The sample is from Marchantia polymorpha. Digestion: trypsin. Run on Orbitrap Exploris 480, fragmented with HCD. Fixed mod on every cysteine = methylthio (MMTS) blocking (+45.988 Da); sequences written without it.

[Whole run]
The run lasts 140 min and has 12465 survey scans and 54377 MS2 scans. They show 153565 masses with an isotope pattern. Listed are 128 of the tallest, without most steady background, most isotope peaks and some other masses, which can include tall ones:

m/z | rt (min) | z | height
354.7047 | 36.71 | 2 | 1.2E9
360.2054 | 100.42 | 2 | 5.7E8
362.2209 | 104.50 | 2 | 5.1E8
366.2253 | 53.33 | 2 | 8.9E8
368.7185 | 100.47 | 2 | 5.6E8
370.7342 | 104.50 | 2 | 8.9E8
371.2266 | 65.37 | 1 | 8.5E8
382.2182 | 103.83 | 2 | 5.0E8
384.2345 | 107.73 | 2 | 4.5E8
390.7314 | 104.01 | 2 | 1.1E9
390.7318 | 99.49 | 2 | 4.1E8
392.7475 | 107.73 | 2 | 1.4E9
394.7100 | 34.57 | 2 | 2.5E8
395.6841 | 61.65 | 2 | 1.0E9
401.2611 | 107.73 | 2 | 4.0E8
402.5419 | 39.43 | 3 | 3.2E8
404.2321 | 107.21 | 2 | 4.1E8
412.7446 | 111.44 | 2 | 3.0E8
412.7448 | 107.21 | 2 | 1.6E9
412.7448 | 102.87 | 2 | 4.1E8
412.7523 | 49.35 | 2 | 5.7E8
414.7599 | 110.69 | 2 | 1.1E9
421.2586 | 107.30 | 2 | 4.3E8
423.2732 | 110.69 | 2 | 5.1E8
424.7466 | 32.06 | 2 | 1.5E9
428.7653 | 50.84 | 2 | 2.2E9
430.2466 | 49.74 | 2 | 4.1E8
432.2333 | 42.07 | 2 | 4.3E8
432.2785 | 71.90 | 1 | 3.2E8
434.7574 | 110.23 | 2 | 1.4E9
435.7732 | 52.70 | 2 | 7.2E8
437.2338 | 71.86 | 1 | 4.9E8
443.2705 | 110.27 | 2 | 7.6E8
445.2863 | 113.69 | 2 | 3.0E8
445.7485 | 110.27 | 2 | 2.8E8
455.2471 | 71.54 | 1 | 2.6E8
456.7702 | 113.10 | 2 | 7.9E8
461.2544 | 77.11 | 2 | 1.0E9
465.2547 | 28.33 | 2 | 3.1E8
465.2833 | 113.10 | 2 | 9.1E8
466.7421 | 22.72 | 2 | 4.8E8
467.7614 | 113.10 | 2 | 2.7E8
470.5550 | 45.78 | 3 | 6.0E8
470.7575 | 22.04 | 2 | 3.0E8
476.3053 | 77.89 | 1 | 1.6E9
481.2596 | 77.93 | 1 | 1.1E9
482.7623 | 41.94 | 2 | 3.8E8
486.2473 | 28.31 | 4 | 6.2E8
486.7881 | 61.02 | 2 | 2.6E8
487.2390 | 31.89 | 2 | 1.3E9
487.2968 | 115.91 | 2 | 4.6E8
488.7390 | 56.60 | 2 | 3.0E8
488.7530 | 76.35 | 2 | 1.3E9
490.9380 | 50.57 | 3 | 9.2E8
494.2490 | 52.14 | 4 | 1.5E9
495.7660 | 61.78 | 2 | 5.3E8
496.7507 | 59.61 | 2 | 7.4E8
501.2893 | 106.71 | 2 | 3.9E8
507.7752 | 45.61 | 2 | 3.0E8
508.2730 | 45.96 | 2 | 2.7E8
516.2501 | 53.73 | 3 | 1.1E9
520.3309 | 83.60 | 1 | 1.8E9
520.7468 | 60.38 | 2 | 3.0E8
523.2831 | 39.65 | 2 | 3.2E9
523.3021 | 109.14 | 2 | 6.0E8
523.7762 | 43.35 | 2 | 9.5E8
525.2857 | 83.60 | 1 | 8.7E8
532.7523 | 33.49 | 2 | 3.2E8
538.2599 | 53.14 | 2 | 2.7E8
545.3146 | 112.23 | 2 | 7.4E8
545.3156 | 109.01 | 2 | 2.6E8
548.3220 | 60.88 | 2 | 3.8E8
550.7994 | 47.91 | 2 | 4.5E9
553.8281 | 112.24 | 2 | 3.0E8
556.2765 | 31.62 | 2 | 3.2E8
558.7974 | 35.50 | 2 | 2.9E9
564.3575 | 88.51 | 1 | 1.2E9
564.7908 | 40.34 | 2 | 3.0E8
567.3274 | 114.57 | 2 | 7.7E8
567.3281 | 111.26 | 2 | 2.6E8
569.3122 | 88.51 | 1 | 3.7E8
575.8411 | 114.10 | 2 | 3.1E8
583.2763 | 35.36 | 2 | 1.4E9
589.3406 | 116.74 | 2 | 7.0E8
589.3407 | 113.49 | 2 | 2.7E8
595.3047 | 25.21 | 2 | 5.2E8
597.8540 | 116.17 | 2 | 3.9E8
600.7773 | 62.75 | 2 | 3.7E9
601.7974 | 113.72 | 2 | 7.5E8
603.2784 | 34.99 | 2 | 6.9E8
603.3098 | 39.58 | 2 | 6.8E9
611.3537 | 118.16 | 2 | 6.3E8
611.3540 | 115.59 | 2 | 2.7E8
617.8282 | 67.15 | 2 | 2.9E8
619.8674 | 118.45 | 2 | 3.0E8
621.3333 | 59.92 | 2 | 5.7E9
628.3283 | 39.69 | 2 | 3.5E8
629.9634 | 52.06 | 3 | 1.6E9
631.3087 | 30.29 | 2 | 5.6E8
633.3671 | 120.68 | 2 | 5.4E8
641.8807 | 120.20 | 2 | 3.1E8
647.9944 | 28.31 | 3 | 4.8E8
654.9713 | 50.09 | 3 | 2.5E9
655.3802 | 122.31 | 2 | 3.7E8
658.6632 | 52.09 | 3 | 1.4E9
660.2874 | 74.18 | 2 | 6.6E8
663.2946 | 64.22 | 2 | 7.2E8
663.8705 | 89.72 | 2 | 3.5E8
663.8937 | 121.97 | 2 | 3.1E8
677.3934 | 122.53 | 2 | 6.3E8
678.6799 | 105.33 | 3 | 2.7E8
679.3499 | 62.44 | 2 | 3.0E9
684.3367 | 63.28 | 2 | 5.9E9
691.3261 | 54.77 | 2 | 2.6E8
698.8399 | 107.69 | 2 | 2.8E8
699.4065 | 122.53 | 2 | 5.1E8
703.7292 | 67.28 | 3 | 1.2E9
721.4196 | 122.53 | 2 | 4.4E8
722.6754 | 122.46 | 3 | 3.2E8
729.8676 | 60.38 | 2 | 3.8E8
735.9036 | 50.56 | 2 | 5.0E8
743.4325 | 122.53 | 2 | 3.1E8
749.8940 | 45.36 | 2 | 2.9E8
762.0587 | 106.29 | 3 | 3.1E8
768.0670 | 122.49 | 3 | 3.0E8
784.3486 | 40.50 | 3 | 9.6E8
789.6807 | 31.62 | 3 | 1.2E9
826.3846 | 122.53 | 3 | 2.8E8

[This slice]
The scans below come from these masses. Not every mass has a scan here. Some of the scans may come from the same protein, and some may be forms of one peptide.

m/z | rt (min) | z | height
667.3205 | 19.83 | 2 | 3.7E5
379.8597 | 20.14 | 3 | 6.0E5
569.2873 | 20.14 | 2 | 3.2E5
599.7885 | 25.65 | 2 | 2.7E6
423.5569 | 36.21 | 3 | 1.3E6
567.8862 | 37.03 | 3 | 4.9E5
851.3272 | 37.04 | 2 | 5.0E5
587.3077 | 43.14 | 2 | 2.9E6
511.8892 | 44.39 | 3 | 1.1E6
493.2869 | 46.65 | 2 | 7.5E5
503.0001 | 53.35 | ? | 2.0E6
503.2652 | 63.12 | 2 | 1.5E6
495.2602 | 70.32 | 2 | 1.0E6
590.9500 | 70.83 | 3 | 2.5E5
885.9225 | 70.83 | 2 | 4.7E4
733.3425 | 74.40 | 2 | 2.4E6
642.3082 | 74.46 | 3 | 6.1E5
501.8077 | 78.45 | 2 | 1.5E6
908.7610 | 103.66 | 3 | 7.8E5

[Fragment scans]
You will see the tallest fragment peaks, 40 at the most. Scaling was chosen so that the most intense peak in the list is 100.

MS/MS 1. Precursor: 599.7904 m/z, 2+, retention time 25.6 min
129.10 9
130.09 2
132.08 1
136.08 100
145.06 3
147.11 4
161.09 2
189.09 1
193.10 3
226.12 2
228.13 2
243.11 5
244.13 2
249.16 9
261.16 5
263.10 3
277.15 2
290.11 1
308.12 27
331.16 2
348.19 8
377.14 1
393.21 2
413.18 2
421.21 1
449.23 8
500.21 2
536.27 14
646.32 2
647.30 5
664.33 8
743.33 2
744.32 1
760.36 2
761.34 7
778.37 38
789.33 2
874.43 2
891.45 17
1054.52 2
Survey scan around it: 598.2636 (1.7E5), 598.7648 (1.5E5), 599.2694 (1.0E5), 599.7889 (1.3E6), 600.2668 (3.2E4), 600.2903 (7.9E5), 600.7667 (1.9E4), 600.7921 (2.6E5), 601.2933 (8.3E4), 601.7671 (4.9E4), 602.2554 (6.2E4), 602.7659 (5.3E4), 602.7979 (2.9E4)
Ion assignments: y1 = 147.11, y2 = 261.16, y3 = 348.19, y4 = 449.23, y5 = 536.27, y6 = 664.33, y7 = 778.37, y8 = 891.45, y9 = 1054.52, b2 = 145.06, b3 = 308.12, b4 = 421.21, y1-H2O = 129.10, y1-NH3 = 130.09, y2-NH3 = 244.13, y3-NH3 = 331.16, y6-H2O = 646.32, y6-NH3 = 647.30, y7-H2O = 760.36, y7-NH3 = 761.34, y8-NH3 = 874.43, b3-H2O = 290.11, a4 = 393.21, internal-ST-CO = 161.09, internal-ST = 189.09, internal-IN = 228.13, internal-NQ = 243.11, internal-YI-CO = 249.16, internal-YI = 277.15, Y immonium = 136.08
Peptide matches:
  SGYINQSTSNK (very likely, 90%)
Protein: Small ribosomal subunit protein uS4c (rps4, P06358)

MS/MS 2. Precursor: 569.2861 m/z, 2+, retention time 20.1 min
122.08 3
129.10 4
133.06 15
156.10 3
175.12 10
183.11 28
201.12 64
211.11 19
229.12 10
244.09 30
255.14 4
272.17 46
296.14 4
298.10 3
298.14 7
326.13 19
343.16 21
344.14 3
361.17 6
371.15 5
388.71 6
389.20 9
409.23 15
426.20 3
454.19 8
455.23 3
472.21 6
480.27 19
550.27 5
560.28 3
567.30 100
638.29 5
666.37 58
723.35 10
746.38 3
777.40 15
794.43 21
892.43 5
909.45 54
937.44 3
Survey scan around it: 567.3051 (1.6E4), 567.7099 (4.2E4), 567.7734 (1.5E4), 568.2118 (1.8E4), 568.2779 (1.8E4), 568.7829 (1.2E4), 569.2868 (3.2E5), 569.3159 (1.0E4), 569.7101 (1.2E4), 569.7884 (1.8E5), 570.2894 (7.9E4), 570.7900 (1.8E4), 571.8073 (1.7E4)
Ion assignments: y1 = 175.12, y2 = 272.17, y3 = 409.23, y4 = 480.27, y5 = 567.30, y6 = 666.37, y7 = 794.43, y8 = 909.45, y8(2+) = 455.23, b2 = 229.12, b3 = 344.14, b4 = 472.21, y2-NH3 = 255.14, y5-NH3 = 550.27, y7-NH3 = 777.40, y7-H2O(2+) = 388.71, y7-NH3(2+) = 389.20, y8-NH3 = 892.43, b2-H2O = 211.11, b3-H2O = 326.13, b4-H2O = 454.19, a2 = 201.12, precursor-H2O(2+) = 560.28, internal-DQ = 244.09, internal-SAH = 296.14, internal-VDQ = 343.16
Peptide matches:
  EVDQVSAHPR (near certain, 99%)
Protein: Uncharacterized protein (Mp_1g21380, A0AAF6ASM7)

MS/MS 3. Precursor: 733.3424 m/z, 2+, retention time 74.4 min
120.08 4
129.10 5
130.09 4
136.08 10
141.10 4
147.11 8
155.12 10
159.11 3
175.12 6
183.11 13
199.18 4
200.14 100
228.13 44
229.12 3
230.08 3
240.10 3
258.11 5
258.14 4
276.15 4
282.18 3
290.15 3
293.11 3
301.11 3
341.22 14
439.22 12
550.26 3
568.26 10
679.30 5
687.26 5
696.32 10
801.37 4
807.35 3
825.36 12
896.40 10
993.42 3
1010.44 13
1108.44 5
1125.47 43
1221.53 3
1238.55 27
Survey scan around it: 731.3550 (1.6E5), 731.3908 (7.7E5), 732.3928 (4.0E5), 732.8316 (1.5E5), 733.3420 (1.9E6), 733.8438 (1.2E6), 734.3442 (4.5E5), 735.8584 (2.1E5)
Ion assignments: y1 = 147.11, y2 = 276.15, y3 = 439.22, y4 = 568.26, y5 = 696.32, y6 = 825.36, y7 = 896.40, y8 = 1010.44, y9 = 1125.47, y10 = 1238.55, b2 = 228.13, b3 = 341.22, y1-H2O = 129.10, y1-NH3 = 130.09, y2-H2O = 258.14, y5-NH3 = 679.30, y6-H2O = 807.35, y8-NH3 = 993.42, y9-NH3 = 1108.44, y10-NH3 = 1221.53, a2 = 200.14, internal-ID = 229.12, internal-DN = 230.08, internal-EQ-H2O = 240.10, internal-EQ = 258.11, internal-EY = 293.11, internal-DNA = 301.11, Y immonium = 136.08
Peptide matches:
  NLIDNAEQEYEK (near certain, 99%)
Protein: RuBisCO large subunit-binding protein subunit beta, chloroplastic (AXG93_3040s1370, A0A176VZV5)

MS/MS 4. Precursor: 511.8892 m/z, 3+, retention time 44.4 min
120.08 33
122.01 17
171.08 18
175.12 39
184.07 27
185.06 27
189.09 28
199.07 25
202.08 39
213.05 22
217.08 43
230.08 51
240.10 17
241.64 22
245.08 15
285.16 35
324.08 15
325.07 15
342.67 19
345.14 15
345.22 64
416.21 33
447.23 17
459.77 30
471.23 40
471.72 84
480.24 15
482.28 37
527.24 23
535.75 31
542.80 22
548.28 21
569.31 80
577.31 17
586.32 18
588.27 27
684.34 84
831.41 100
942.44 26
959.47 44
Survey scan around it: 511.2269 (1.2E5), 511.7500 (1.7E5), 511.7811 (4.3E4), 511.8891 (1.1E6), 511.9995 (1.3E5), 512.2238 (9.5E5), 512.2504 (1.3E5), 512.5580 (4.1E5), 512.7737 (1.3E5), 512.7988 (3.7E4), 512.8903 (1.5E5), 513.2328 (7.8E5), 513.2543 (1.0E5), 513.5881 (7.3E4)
Ion assignments: y1 = 175.12, y3 = 345.22, y4 = 482.28, y4(2+) = 241.64, y5 = 569.31, y5(2+) = 285.16, y6 = 684.34, y6(2+) = 342.67, y7 = 831.41, y7(2+) = 416.21, y8 = 959.47, y8(2+) = 480.24, y10(2+) = 588.27, b2 = 230.08, y8-NH3 = 942.44, y8-H2O(2+) = 471.23, y8-NH3(2+) = 471.72, y9-H2O(2+) = 535.75, b2-NH3 = 213.05, a2 = 202.08, internal-ES-CO = 189.09, internal-ES-H2O = 199.07, internal-ES = 217.08, internal-DE = 245.08, internal-SEQ = 345.14, F immonium = 120.08
Peptide matches:
  NDESEQFDSHGLR (near certain, 99%)
Protein: Uncharacterized protein (AXG93_673s1050, A0A176WI98)

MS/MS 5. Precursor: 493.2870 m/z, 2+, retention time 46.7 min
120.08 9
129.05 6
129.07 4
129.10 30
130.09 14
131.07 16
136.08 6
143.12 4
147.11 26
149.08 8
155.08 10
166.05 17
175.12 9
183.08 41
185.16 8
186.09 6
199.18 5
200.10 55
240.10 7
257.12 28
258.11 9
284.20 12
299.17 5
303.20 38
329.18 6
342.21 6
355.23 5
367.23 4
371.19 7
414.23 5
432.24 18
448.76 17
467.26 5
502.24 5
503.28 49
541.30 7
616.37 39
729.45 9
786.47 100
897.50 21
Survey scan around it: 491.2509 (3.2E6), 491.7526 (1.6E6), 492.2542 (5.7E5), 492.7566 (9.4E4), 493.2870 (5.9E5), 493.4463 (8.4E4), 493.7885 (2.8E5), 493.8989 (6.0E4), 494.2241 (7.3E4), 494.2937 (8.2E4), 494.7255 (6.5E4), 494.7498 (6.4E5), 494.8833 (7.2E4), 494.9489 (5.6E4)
Ion assignments: y1 = 147.11, y3 = 303.20, y4 = 432.24, y5 = 503.28, y6 = 616.37, y7 = 729.45, y8 = 786.47, b2 = 200.10, b3 = 257.12, y1-H2O = 129.10, y1-NH3 = 130.09, y4-H2O = 414.23, y9-NH3 = 897.50, y9-H2O(2+) = 448.76, b2-NH3 = 183.08, b3-NH3 = 240.10, internal-QG = 186.09, internal-AEG = 258.11, internal-GLI = 284.20, internal-QGL = 299.17, internal-GLIA = 355.23, internal-IAEG = 371.19
Peptide matches:
  AQGLIAEGVK (near certain, 99%)
Protein: RuBisCO large subunit-binding protein subunit beta, chloroplastic (AXG93_3040s1370, A0A176VZV5)

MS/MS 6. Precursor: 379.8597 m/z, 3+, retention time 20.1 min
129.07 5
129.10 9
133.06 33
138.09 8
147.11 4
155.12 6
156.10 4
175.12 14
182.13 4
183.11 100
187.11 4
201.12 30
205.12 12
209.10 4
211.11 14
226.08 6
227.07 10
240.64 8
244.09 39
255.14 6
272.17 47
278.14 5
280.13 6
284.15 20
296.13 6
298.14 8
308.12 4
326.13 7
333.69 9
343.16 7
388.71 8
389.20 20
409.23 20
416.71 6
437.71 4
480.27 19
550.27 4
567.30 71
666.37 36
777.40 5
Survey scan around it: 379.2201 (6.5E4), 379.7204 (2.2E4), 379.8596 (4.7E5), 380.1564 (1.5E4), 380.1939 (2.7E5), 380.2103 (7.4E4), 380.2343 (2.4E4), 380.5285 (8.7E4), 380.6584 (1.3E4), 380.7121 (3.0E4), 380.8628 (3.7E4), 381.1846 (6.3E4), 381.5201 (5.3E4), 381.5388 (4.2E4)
The same neutral mass as scan 2, in a different charge state and at about the same time. Shared peaks include scan 2's y1, y2, y3, y4, y5 and y6.
Ion assignments: y1 = 175.12, y2 = 272.17, y3 = 409.23, y3(2+) = 205.12, y4 = 480.27, y4(2+) = 240.64, y5 = 567.30, y5(2+) = 284.15, y6 = 666.37, y6(2+) = 333.69, y2-NH3 = 255.14, y5-NH3 = 550.27, y7-NH3 = 777.40, y7-H2O(2+) = 388.71, y7-NH3(2+) = 389.20, b2-H2O = 211.11, b3-H2O = 326.13, a2 = 201.12, internal-VS = 187.11, internal-AH = 209.10, internal-DQ = 244.09, internal-SAH = 296.13, internal-VDQ = 343.16
Peptide matches:
  EVDQVSAHPR (near certain, 99%)
Protein: Uncharacterized protein (Mp_1g21380, A0AAF6ASM7)

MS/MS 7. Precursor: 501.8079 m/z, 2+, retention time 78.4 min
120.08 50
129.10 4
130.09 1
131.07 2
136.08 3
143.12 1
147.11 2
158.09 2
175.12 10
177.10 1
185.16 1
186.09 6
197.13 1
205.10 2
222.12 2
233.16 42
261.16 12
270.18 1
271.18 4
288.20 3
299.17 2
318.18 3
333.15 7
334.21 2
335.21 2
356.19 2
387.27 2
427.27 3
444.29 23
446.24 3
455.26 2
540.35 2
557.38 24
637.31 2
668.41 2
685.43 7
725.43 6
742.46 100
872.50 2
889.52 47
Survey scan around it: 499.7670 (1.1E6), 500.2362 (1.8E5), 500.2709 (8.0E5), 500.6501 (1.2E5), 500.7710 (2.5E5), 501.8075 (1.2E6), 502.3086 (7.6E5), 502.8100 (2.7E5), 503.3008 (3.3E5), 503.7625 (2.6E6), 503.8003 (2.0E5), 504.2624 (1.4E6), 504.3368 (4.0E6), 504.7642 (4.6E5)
Ion assignments: y1 = 175.12, y2 = 288.20, y3 = 387.27, y4 = 444.29, y5 = 557.38, y6 = 685.43, y7 = 742.46, y8 = 889.52, b2 = 261.16, b3 = 318.18, b4 = 446.24, y1-NH3 = 158.09, y2-NH3 = 271.18, y4-NH3 = 427.27, y5-NH3 = 540.35, y6-NH3 = 668.41, y7-NH3 = 725.43, y8-NH3 = 872.50, a2 = 233.16, internal-FG-CO = 177.10, internal-GQ = 186.09, internal-FG = 205.10, internal-IGV = 270.18, internal-GQI = 299.17, internal-FGQ = 333.15, internal-GQIG = 356.19, F immonium = 120.08
Peptide matches:
  IFGQIGVIR (near certain, 99%)
Protein: Eukaryotic translation initiation factor 3 subunit B (AXG93_2646s1190, A0A176W7B0)

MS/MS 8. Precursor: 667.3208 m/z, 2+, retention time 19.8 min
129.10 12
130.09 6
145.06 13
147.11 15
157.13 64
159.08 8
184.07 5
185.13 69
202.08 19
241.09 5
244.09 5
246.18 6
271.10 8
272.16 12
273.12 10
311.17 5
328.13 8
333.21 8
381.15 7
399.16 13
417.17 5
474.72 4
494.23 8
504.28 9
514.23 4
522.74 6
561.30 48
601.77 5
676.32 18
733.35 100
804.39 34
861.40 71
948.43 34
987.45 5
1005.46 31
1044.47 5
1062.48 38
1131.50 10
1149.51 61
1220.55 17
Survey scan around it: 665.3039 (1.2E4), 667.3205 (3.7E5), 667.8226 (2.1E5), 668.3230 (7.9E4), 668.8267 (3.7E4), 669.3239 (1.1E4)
Ion assignments: y1 = 147.11, y2 = 246.18, y3 = 333.21, y5 = 504.28, y6 = 561.30, y7 = 676.32, y8 = 733.35, y9 = 804.39, y10 = 861.40, y11 = 948.43, y11(2+) = 474.72, y12 = 1005.46, y13 = 1062.48, y14 = 1149.51, y15 = 1220.55, b2 = 185.13, b3 = 272.16, y1-H2O = 129.10, y1-NH3 = 130.09, y12-H2O = 987.45, y12-H2O(2+) = 494.23, y13-H2O = 1044.47, y13-H2O(2+) = 522.74, y14-H2O = 1131.50, y15-H2O(2+) = 601.77, b4-H2O = 311.17, a2 = 157.13, internal-SG = 145.06, internal-AS = 159.08, internal-NS-H2O = 184.07, internal-NS = 202.08, internal-AGD = 244.09, internal-ASGG = 273.12
Peptide matches:
  LASGGSGAGDGGNSVK (near certain, 99%)
Protein: FACT complex subunit (AXG93_522s1060, A0A176VWB1)

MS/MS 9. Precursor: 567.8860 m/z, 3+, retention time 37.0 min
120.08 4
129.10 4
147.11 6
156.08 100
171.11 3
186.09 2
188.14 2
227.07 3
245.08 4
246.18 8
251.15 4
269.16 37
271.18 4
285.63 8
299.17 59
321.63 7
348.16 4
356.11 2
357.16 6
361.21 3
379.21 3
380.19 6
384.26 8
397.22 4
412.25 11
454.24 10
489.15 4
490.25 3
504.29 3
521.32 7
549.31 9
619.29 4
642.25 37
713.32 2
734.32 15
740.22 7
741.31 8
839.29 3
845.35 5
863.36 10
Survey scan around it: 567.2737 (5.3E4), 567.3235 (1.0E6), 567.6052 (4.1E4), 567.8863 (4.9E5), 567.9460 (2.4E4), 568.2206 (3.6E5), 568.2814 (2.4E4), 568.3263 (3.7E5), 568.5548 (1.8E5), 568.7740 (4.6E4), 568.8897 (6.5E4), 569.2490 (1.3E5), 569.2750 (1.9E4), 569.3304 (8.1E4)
Ion assignments: y1 = 147.11, y2 = 246.18, y3 = 361.21, y4 = 490.25, y5 = 619.29, y6 = 734.32, y7 = 863.36, b6 = 740.22, b7 = 839.29, y1-H2O = 129.10, y7-H2O = 845.35, b6-H3PO4 = 642.25, b6-H3PO4(2+) = 321.63, b7-H3PO4 = 741.31, internal-DEED = 489.15
Peptide matches:
  ARDDS(+79.97)DVEDEEDVK (very likely, 95%)
Protein: Uncharacterized protein (Mp_1g21380, A0AAF6ASM7)

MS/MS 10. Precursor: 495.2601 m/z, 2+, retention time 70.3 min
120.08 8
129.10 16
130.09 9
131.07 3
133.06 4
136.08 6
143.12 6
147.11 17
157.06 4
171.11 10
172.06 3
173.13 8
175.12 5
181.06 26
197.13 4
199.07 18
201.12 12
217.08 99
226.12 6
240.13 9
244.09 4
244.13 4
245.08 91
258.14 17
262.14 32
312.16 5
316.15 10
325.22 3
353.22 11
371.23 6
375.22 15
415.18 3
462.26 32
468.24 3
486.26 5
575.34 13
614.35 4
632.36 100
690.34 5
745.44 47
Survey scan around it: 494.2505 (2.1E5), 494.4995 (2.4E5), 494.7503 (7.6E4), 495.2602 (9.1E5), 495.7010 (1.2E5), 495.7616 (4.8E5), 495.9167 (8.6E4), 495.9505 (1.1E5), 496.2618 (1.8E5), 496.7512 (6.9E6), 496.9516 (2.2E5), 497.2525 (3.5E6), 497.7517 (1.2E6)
Ion assignments: y1 = 147.11, y2 = 262.14, y3 = 375.22, y4 = 462.26, y5 = 575.34, y6 = 632.36, y7 = 745.44, b2 = 245.08, b4 = 415.18, y1-H2O = 129.10, y1-NH3 = 130.09, y2-H2O = 244.13, y6-H2O = 614.35, a2 = 217.08, precursor-H2O(2+) = 486.26, internal-IG-CO = 143.12, internal-IG = 171.11, internal-LS-CO = 173.13, internal-LS = 201.12, internal-GLS-H2O = 240.13, internal-GLS = 258.14, internal-SLD = 316.15, internal-IGLS = 371.23
Peptide matches:
  DEIGLSLDK (near certain, 99%)
Protein: RuBisCO large subunit-binding protein subunit beta, chloroplastic (AXG93_3040s1370, A0A176VZV5)

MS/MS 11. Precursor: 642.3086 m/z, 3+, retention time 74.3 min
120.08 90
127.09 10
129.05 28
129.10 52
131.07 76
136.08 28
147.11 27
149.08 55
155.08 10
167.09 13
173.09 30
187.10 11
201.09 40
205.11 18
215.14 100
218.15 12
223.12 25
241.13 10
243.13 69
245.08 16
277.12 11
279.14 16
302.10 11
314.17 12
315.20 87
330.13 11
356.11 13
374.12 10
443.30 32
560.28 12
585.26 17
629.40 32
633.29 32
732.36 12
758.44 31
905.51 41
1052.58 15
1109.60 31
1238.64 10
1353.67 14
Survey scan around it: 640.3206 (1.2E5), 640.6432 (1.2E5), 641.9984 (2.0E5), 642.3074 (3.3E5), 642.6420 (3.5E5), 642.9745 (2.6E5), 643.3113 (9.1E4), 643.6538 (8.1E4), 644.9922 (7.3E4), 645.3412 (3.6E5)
Ion assignments: y1 = 147.11, y2 = 218.15, y3 = 315.20, y4 = 443.30, y6 = 629.40, y7 = 758.44, y8 = 905.51, y9 = 1052.58, y10 = 1109.60, y11 = 1238.64, y12 = 1353.67, b2 = 243.13, b3 = 314.17, y1-H2O = 129.10, a2 = 215.14, internal-EA-CO = 173.09, internal-EA = 201.09, internal-ED = 245.08, internal-FE = 277.12, internal-DEG = 302.10, internal-EAE = 330.13, internal-EED-H2O = 356.11, internal-EED = 374.12, F immonium = 120.08
Peptide matches:
  LEAEEDEGFFESVKPAK (near certain, 99%)
Protein: Uncharacterized protein (Mp_1g21380, A0AAF6ASM7)

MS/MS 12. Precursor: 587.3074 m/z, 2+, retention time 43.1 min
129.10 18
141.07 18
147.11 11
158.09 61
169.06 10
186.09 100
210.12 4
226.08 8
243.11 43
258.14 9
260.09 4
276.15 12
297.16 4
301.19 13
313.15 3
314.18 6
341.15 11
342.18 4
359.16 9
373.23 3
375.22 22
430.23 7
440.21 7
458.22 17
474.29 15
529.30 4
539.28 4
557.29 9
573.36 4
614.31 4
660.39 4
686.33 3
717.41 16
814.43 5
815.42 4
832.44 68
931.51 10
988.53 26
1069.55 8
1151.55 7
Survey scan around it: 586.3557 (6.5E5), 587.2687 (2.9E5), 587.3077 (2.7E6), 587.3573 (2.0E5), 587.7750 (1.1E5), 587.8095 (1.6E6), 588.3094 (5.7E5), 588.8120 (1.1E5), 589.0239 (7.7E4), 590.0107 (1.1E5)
Ion assignments: y1 = 147.11, y2 = 276.15, y3 = 375.22, y4 = 474.29, y5 = 573.36, y6 = 660.39, y7 = 717.41, y8 = 832.44, y9 = 931.51, y10 = 988.53, b2 = 186.09, b3 = 243.11, b4 = 342.18, y1-H2O = 129.10, y2-H2O = 258.14, y8-H2O = 814.43, y8-NH3 = 815.42, b2-NH3 = 169.06, b3-NH3 = 226.08, a2 = 158.09, a4 = 314.18, internal-N(+0.98)GS = 260.09, internal-VN(+0.98)GS = 359.16
Peptide matches:
  NAGVN(+0.98)GSVVVEK (near certain, 99%)
Protein: RuBisCO large subunit-binding protein subunit beta, chloroplastic (AXG93_3040s1370, A0A176VZV5)

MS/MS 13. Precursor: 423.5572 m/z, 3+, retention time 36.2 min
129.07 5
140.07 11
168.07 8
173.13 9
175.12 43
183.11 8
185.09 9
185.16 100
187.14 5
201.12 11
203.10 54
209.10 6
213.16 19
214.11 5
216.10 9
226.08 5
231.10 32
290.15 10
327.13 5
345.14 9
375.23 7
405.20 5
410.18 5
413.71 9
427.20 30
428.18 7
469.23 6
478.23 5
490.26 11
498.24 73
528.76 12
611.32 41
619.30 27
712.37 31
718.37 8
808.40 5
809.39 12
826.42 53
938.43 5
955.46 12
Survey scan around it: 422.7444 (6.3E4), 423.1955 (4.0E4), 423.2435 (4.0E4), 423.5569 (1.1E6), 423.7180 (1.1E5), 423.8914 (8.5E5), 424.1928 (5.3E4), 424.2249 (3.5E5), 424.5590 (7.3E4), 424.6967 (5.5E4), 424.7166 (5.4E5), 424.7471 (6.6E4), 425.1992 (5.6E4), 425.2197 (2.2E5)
Ion assignments: y1 = 175.12, y2 = 290.15, y3 = 427.20, y3(2+) = 214.11, y4 = 498.24, y5 = 611.32, y6 = 712.37, y7 = 826.42, y7(2+) = 413.71, y8 = 955.46, y8(2+) = 478.23, y9(2+) = 528.76, b2 = 213.16, b9(2+) = 490.26, y3-NH3 = 410.18, y7-H2O = 808.40, y7-NH3 = 809.39, y7-NH3(2+) = 405.20, y8-NH3 = 938.43, y8-H2O(2+) = 469.23, a2 = 185.16, internal-VT-CO = 173.13, internal-VT-H2O = 183.11, internal-VT = 201.12, internal-TE-CO = 203.10, internal-AH = 209.10, internal-NT = 216.10, internal-TE = 231.10, internal-TEN-H2O = 327.13, internal-TEN = 345.14
Peptide matches:
  LVTENTLAHDR (near certain, 99%)
Protein: Uncharacterized protein (Mp_1g21380, A0AAF6ASM7)

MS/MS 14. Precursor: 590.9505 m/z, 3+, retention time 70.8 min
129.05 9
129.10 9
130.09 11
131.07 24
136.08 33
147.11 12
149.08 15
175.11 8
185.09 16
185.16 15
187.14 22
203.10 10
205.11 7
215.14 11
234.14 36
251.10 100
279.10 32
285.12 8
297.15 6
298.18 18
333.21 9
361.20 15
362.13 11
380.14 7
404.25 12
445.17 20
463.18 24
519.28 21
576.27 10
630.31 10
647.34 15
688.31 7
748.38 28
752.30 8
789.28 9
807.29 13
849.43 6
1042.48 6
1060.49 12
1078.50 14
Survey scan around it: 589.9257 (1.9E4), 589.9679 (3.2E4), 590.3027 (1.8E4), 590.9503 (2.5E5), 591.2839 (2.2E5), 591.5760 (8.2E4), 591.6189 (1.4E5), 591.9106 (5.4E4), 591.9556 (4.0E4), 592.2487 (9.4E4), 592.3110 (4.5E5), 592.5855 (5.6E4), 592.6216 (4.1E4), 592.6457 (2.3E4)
Ion assignments: y1 = 147.11, y2 = 234.14, y3 = 333.21, y4 = 404.25, y5 = 519.28, y6 = 647.34, y7 = 748.38, y8 = 849.43, y11 = 1078.50, b2 = 279.10, b3 = 380.14, y1-H2O = 129.10, y1-NH3 = 130.09, y6-NH3 = 630.31, y11-H2O = 1060.49, b3-H2O = 362.13, b4-H2O = 463.18, b5-H2O = 576.27, a2 = 251.10, internal-TT-CO = 175.11, internal-TT-H2O = 185.09, internal-TI-CO = 187.14, internal-TT = 203.10, internal-TI = 215.14, Y immonium = 136.08
Peptide matches:
  DYTTIVGDGTTQDAVSK (near certain, 99%)
Protein: RuBisCO large subunit-binding protein subunit beta, chloroplastic (AXG93_3040s1370, A0A176VZV5)

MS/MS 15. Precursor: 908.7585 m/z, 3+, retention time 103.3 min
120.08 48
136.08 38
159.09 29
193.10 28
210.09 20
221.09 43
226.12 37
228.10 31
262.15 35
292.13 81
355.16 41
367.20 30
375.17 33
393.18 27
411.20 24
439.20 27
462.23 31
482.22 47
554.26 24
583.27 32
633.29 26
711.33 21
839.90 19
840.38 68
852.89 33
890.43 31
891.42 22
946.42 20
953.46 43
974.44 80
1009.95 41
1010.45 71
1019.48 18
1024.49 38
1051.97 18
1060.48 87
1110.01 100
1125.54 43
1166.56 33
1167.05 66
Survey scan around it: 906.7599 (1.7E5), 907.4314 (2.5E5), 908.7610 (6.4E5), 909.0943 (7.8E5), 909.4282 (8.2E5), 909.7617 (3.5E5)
Ion assignments: y3 = 367.20, y4 = 482.22, y5 = 583.27, y6 = 711.33, y7 = 840.38, y8 = 953.46, y9 = 1024.49, y10 = 1125.54, y15(2+) = 839.90, y16(2+) = 890.43, b2 = 221.09, b3 = 292.13, b4 = 439.20, a2 = 193.10, a4 = 411.20, internal-PQ = 226.12, internal-PQE = 355.16, internal-PQEAQ = 554.26, F immonium = 120.08, Y immonium = 136.08
Peptide matches:
  GYAFIEYTTPQEAQTAIEQTN(+0.98)GYK (near certain, 99%)
Protein: Eukaryotic translation initiation factor 3 subunit B (AXG93_2646s1190, A0A176W7B0)

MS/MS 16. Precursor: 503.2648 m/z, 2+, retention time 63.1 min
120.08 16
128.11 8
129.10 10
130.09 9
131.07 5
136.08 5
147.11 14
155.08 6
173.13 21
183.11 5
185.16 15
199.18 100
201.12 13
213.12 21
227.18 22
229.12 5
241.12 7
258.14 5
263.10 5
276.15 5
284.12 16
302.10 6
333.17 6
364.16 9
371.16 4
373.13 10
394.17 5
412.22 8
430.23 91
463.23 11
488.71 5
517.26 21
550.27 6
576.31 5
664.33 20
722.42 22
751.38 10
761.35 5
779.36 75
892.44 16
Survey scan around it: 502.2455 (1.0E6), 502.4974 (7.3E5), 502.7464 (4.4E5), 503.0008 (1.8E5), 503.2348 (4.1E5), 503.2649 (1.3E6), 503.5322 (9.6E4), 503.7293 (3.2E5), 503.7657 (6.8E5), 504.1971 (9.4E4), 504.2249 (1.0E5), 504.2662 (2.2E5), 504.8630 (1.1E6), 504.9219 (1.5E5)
Ion assignments: y1 = 147.11, y2 = 276.15, y3 = 333.17, y4 = 430.23, y5 = 517.26, y6 = 664.33, y7 = 779.36, y8 = 892.44, b2 = 227.18, y1-H2O = 129.10, y1-NH3 = 130.09, y2-H2O = 258.14, y4-H2O = 412.22, y7-H2O = 761.35, a2 = 199.18, internal-PG = 155.08, internal-ID-CO = 201.12, internal-ID = 229.12, internal-DF = 263.10, internal-PGE = 284.12, internal-SPGE = 371.16, F immonium = 120.08
Peptide matches:
  LIDFSPGEK (near certain, 99%)
Protein: Eukaryotic translation initiation factor 3 subunit B (AXG93_2646s1190, A0A176W7B0)

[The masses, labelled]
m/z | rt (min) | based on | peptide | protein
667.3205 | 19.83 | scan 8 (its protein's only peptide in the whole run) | LASGGSGAGDGGNSVK | FACT complex subunit (A0A176VWB1) (rests on one peptide)
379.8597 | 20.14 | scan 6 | EVDQVSAHPR | Uncharacterized protein (A0AAF6ASM7)
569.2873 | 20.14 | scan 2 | EVDQVSAHPR | Uncharacterized protein (A0AAF6ASM7)
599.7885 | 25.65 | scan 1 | SGYINQSTSNK | rps4
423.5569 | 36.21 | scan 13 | LVTENTLAHDR | Uncharacterized protein (A0AAF6ASM7)
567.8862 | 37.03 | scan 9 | ARDDS(+79.97)DVEDEEDVK | Uncharacterized protein (A0AAF6ASM7)
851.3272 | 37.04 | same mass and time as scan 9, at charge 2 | ARDDS(+79.97)DVEDEEDVK | Uncharacterized protein (A0AAF6ASM7)
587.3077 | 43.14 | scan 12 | NAGVN(+0.98)GSVVVEK | RuBisCO large subunit-binding protein subunit beta, chloroplastic (A0A176VZV5)
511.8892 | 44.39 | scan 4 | NDESEQFDSHGLR | Uncharacterized protein (A0A176WI98)
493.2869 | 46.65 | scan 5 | AQGLIAEGVK | RuBisCO large subunit-binding protein subunit beta, chloroplastic (A0A176VZV5)
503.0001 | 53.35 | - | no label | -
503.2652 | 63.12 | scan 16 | LIDFSPGEK | Eukaryotic translation initiation factor 3 subunit B (A0A176W7B0)
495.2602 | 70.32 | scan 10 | DEIGLSLDK | RuBisCO large subunit-binding protein subunit beta, chloroplastic (A0A176VZV5)
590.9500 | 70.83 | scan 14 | DYTTIVGDGTTQDAVSK | RuBisCO large subunit-binding protein subunit beta, chloroplastic (A0A176VZV5)
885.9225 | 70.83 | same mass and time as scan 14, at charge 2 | DYTTIVGDGTTQDAVSK | RuBisCO large subunit-binding protein subunit beta, chloroplastic (A0A176VZV5)
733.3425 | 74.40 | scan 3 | NLIDNAEQEYEK | RuBisCO large subunit-binding protein subunit beta, chloroplastic (A0A176VZV5)
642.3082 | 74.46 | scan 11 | LEAEEDEGFFESVKPAK | Uncharacterized protein (A0AAF6ASM7)
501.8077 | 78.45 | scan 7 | IFGQIGVIR | Eukaryotic translation initiation factor 3 subunit B (A0A176W7B0)
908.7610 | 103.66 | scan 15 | GYAFIEYTTPQEAQTAIEQTN(+0.98)GYK | Eukaryotic translation initiation factor 3 subunit B (A0A176W7B0)

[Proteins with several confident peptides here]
- Scans 2, 6, 9, 11 and 13: 4 peptides of Uncharacterized protein (Mp_1g21380, A0AAF6ASM7). These scans cover residues 504-514, 627-643 and 653-676 of its 830 residues.
- Scans 3, 5, 10, 12 and 14: 5 peptides of RuBisCO large subunit-binding protein subunit beta, chloroplastic (AXG93_3040s1370, A0A176VZV5). These scans cover residues 164-173, 370-378, 395-411, 418-429 and 526-537 of its 613 residues.
- Scans 7, 15 and 16: 3 peptides of Eukaryotic translation initiation factor 3 subunit B (AXG93_2646s1190, A0A176W7B0). These scans cover residues 95-103, 120-143 and 268-276 of its 740 residues.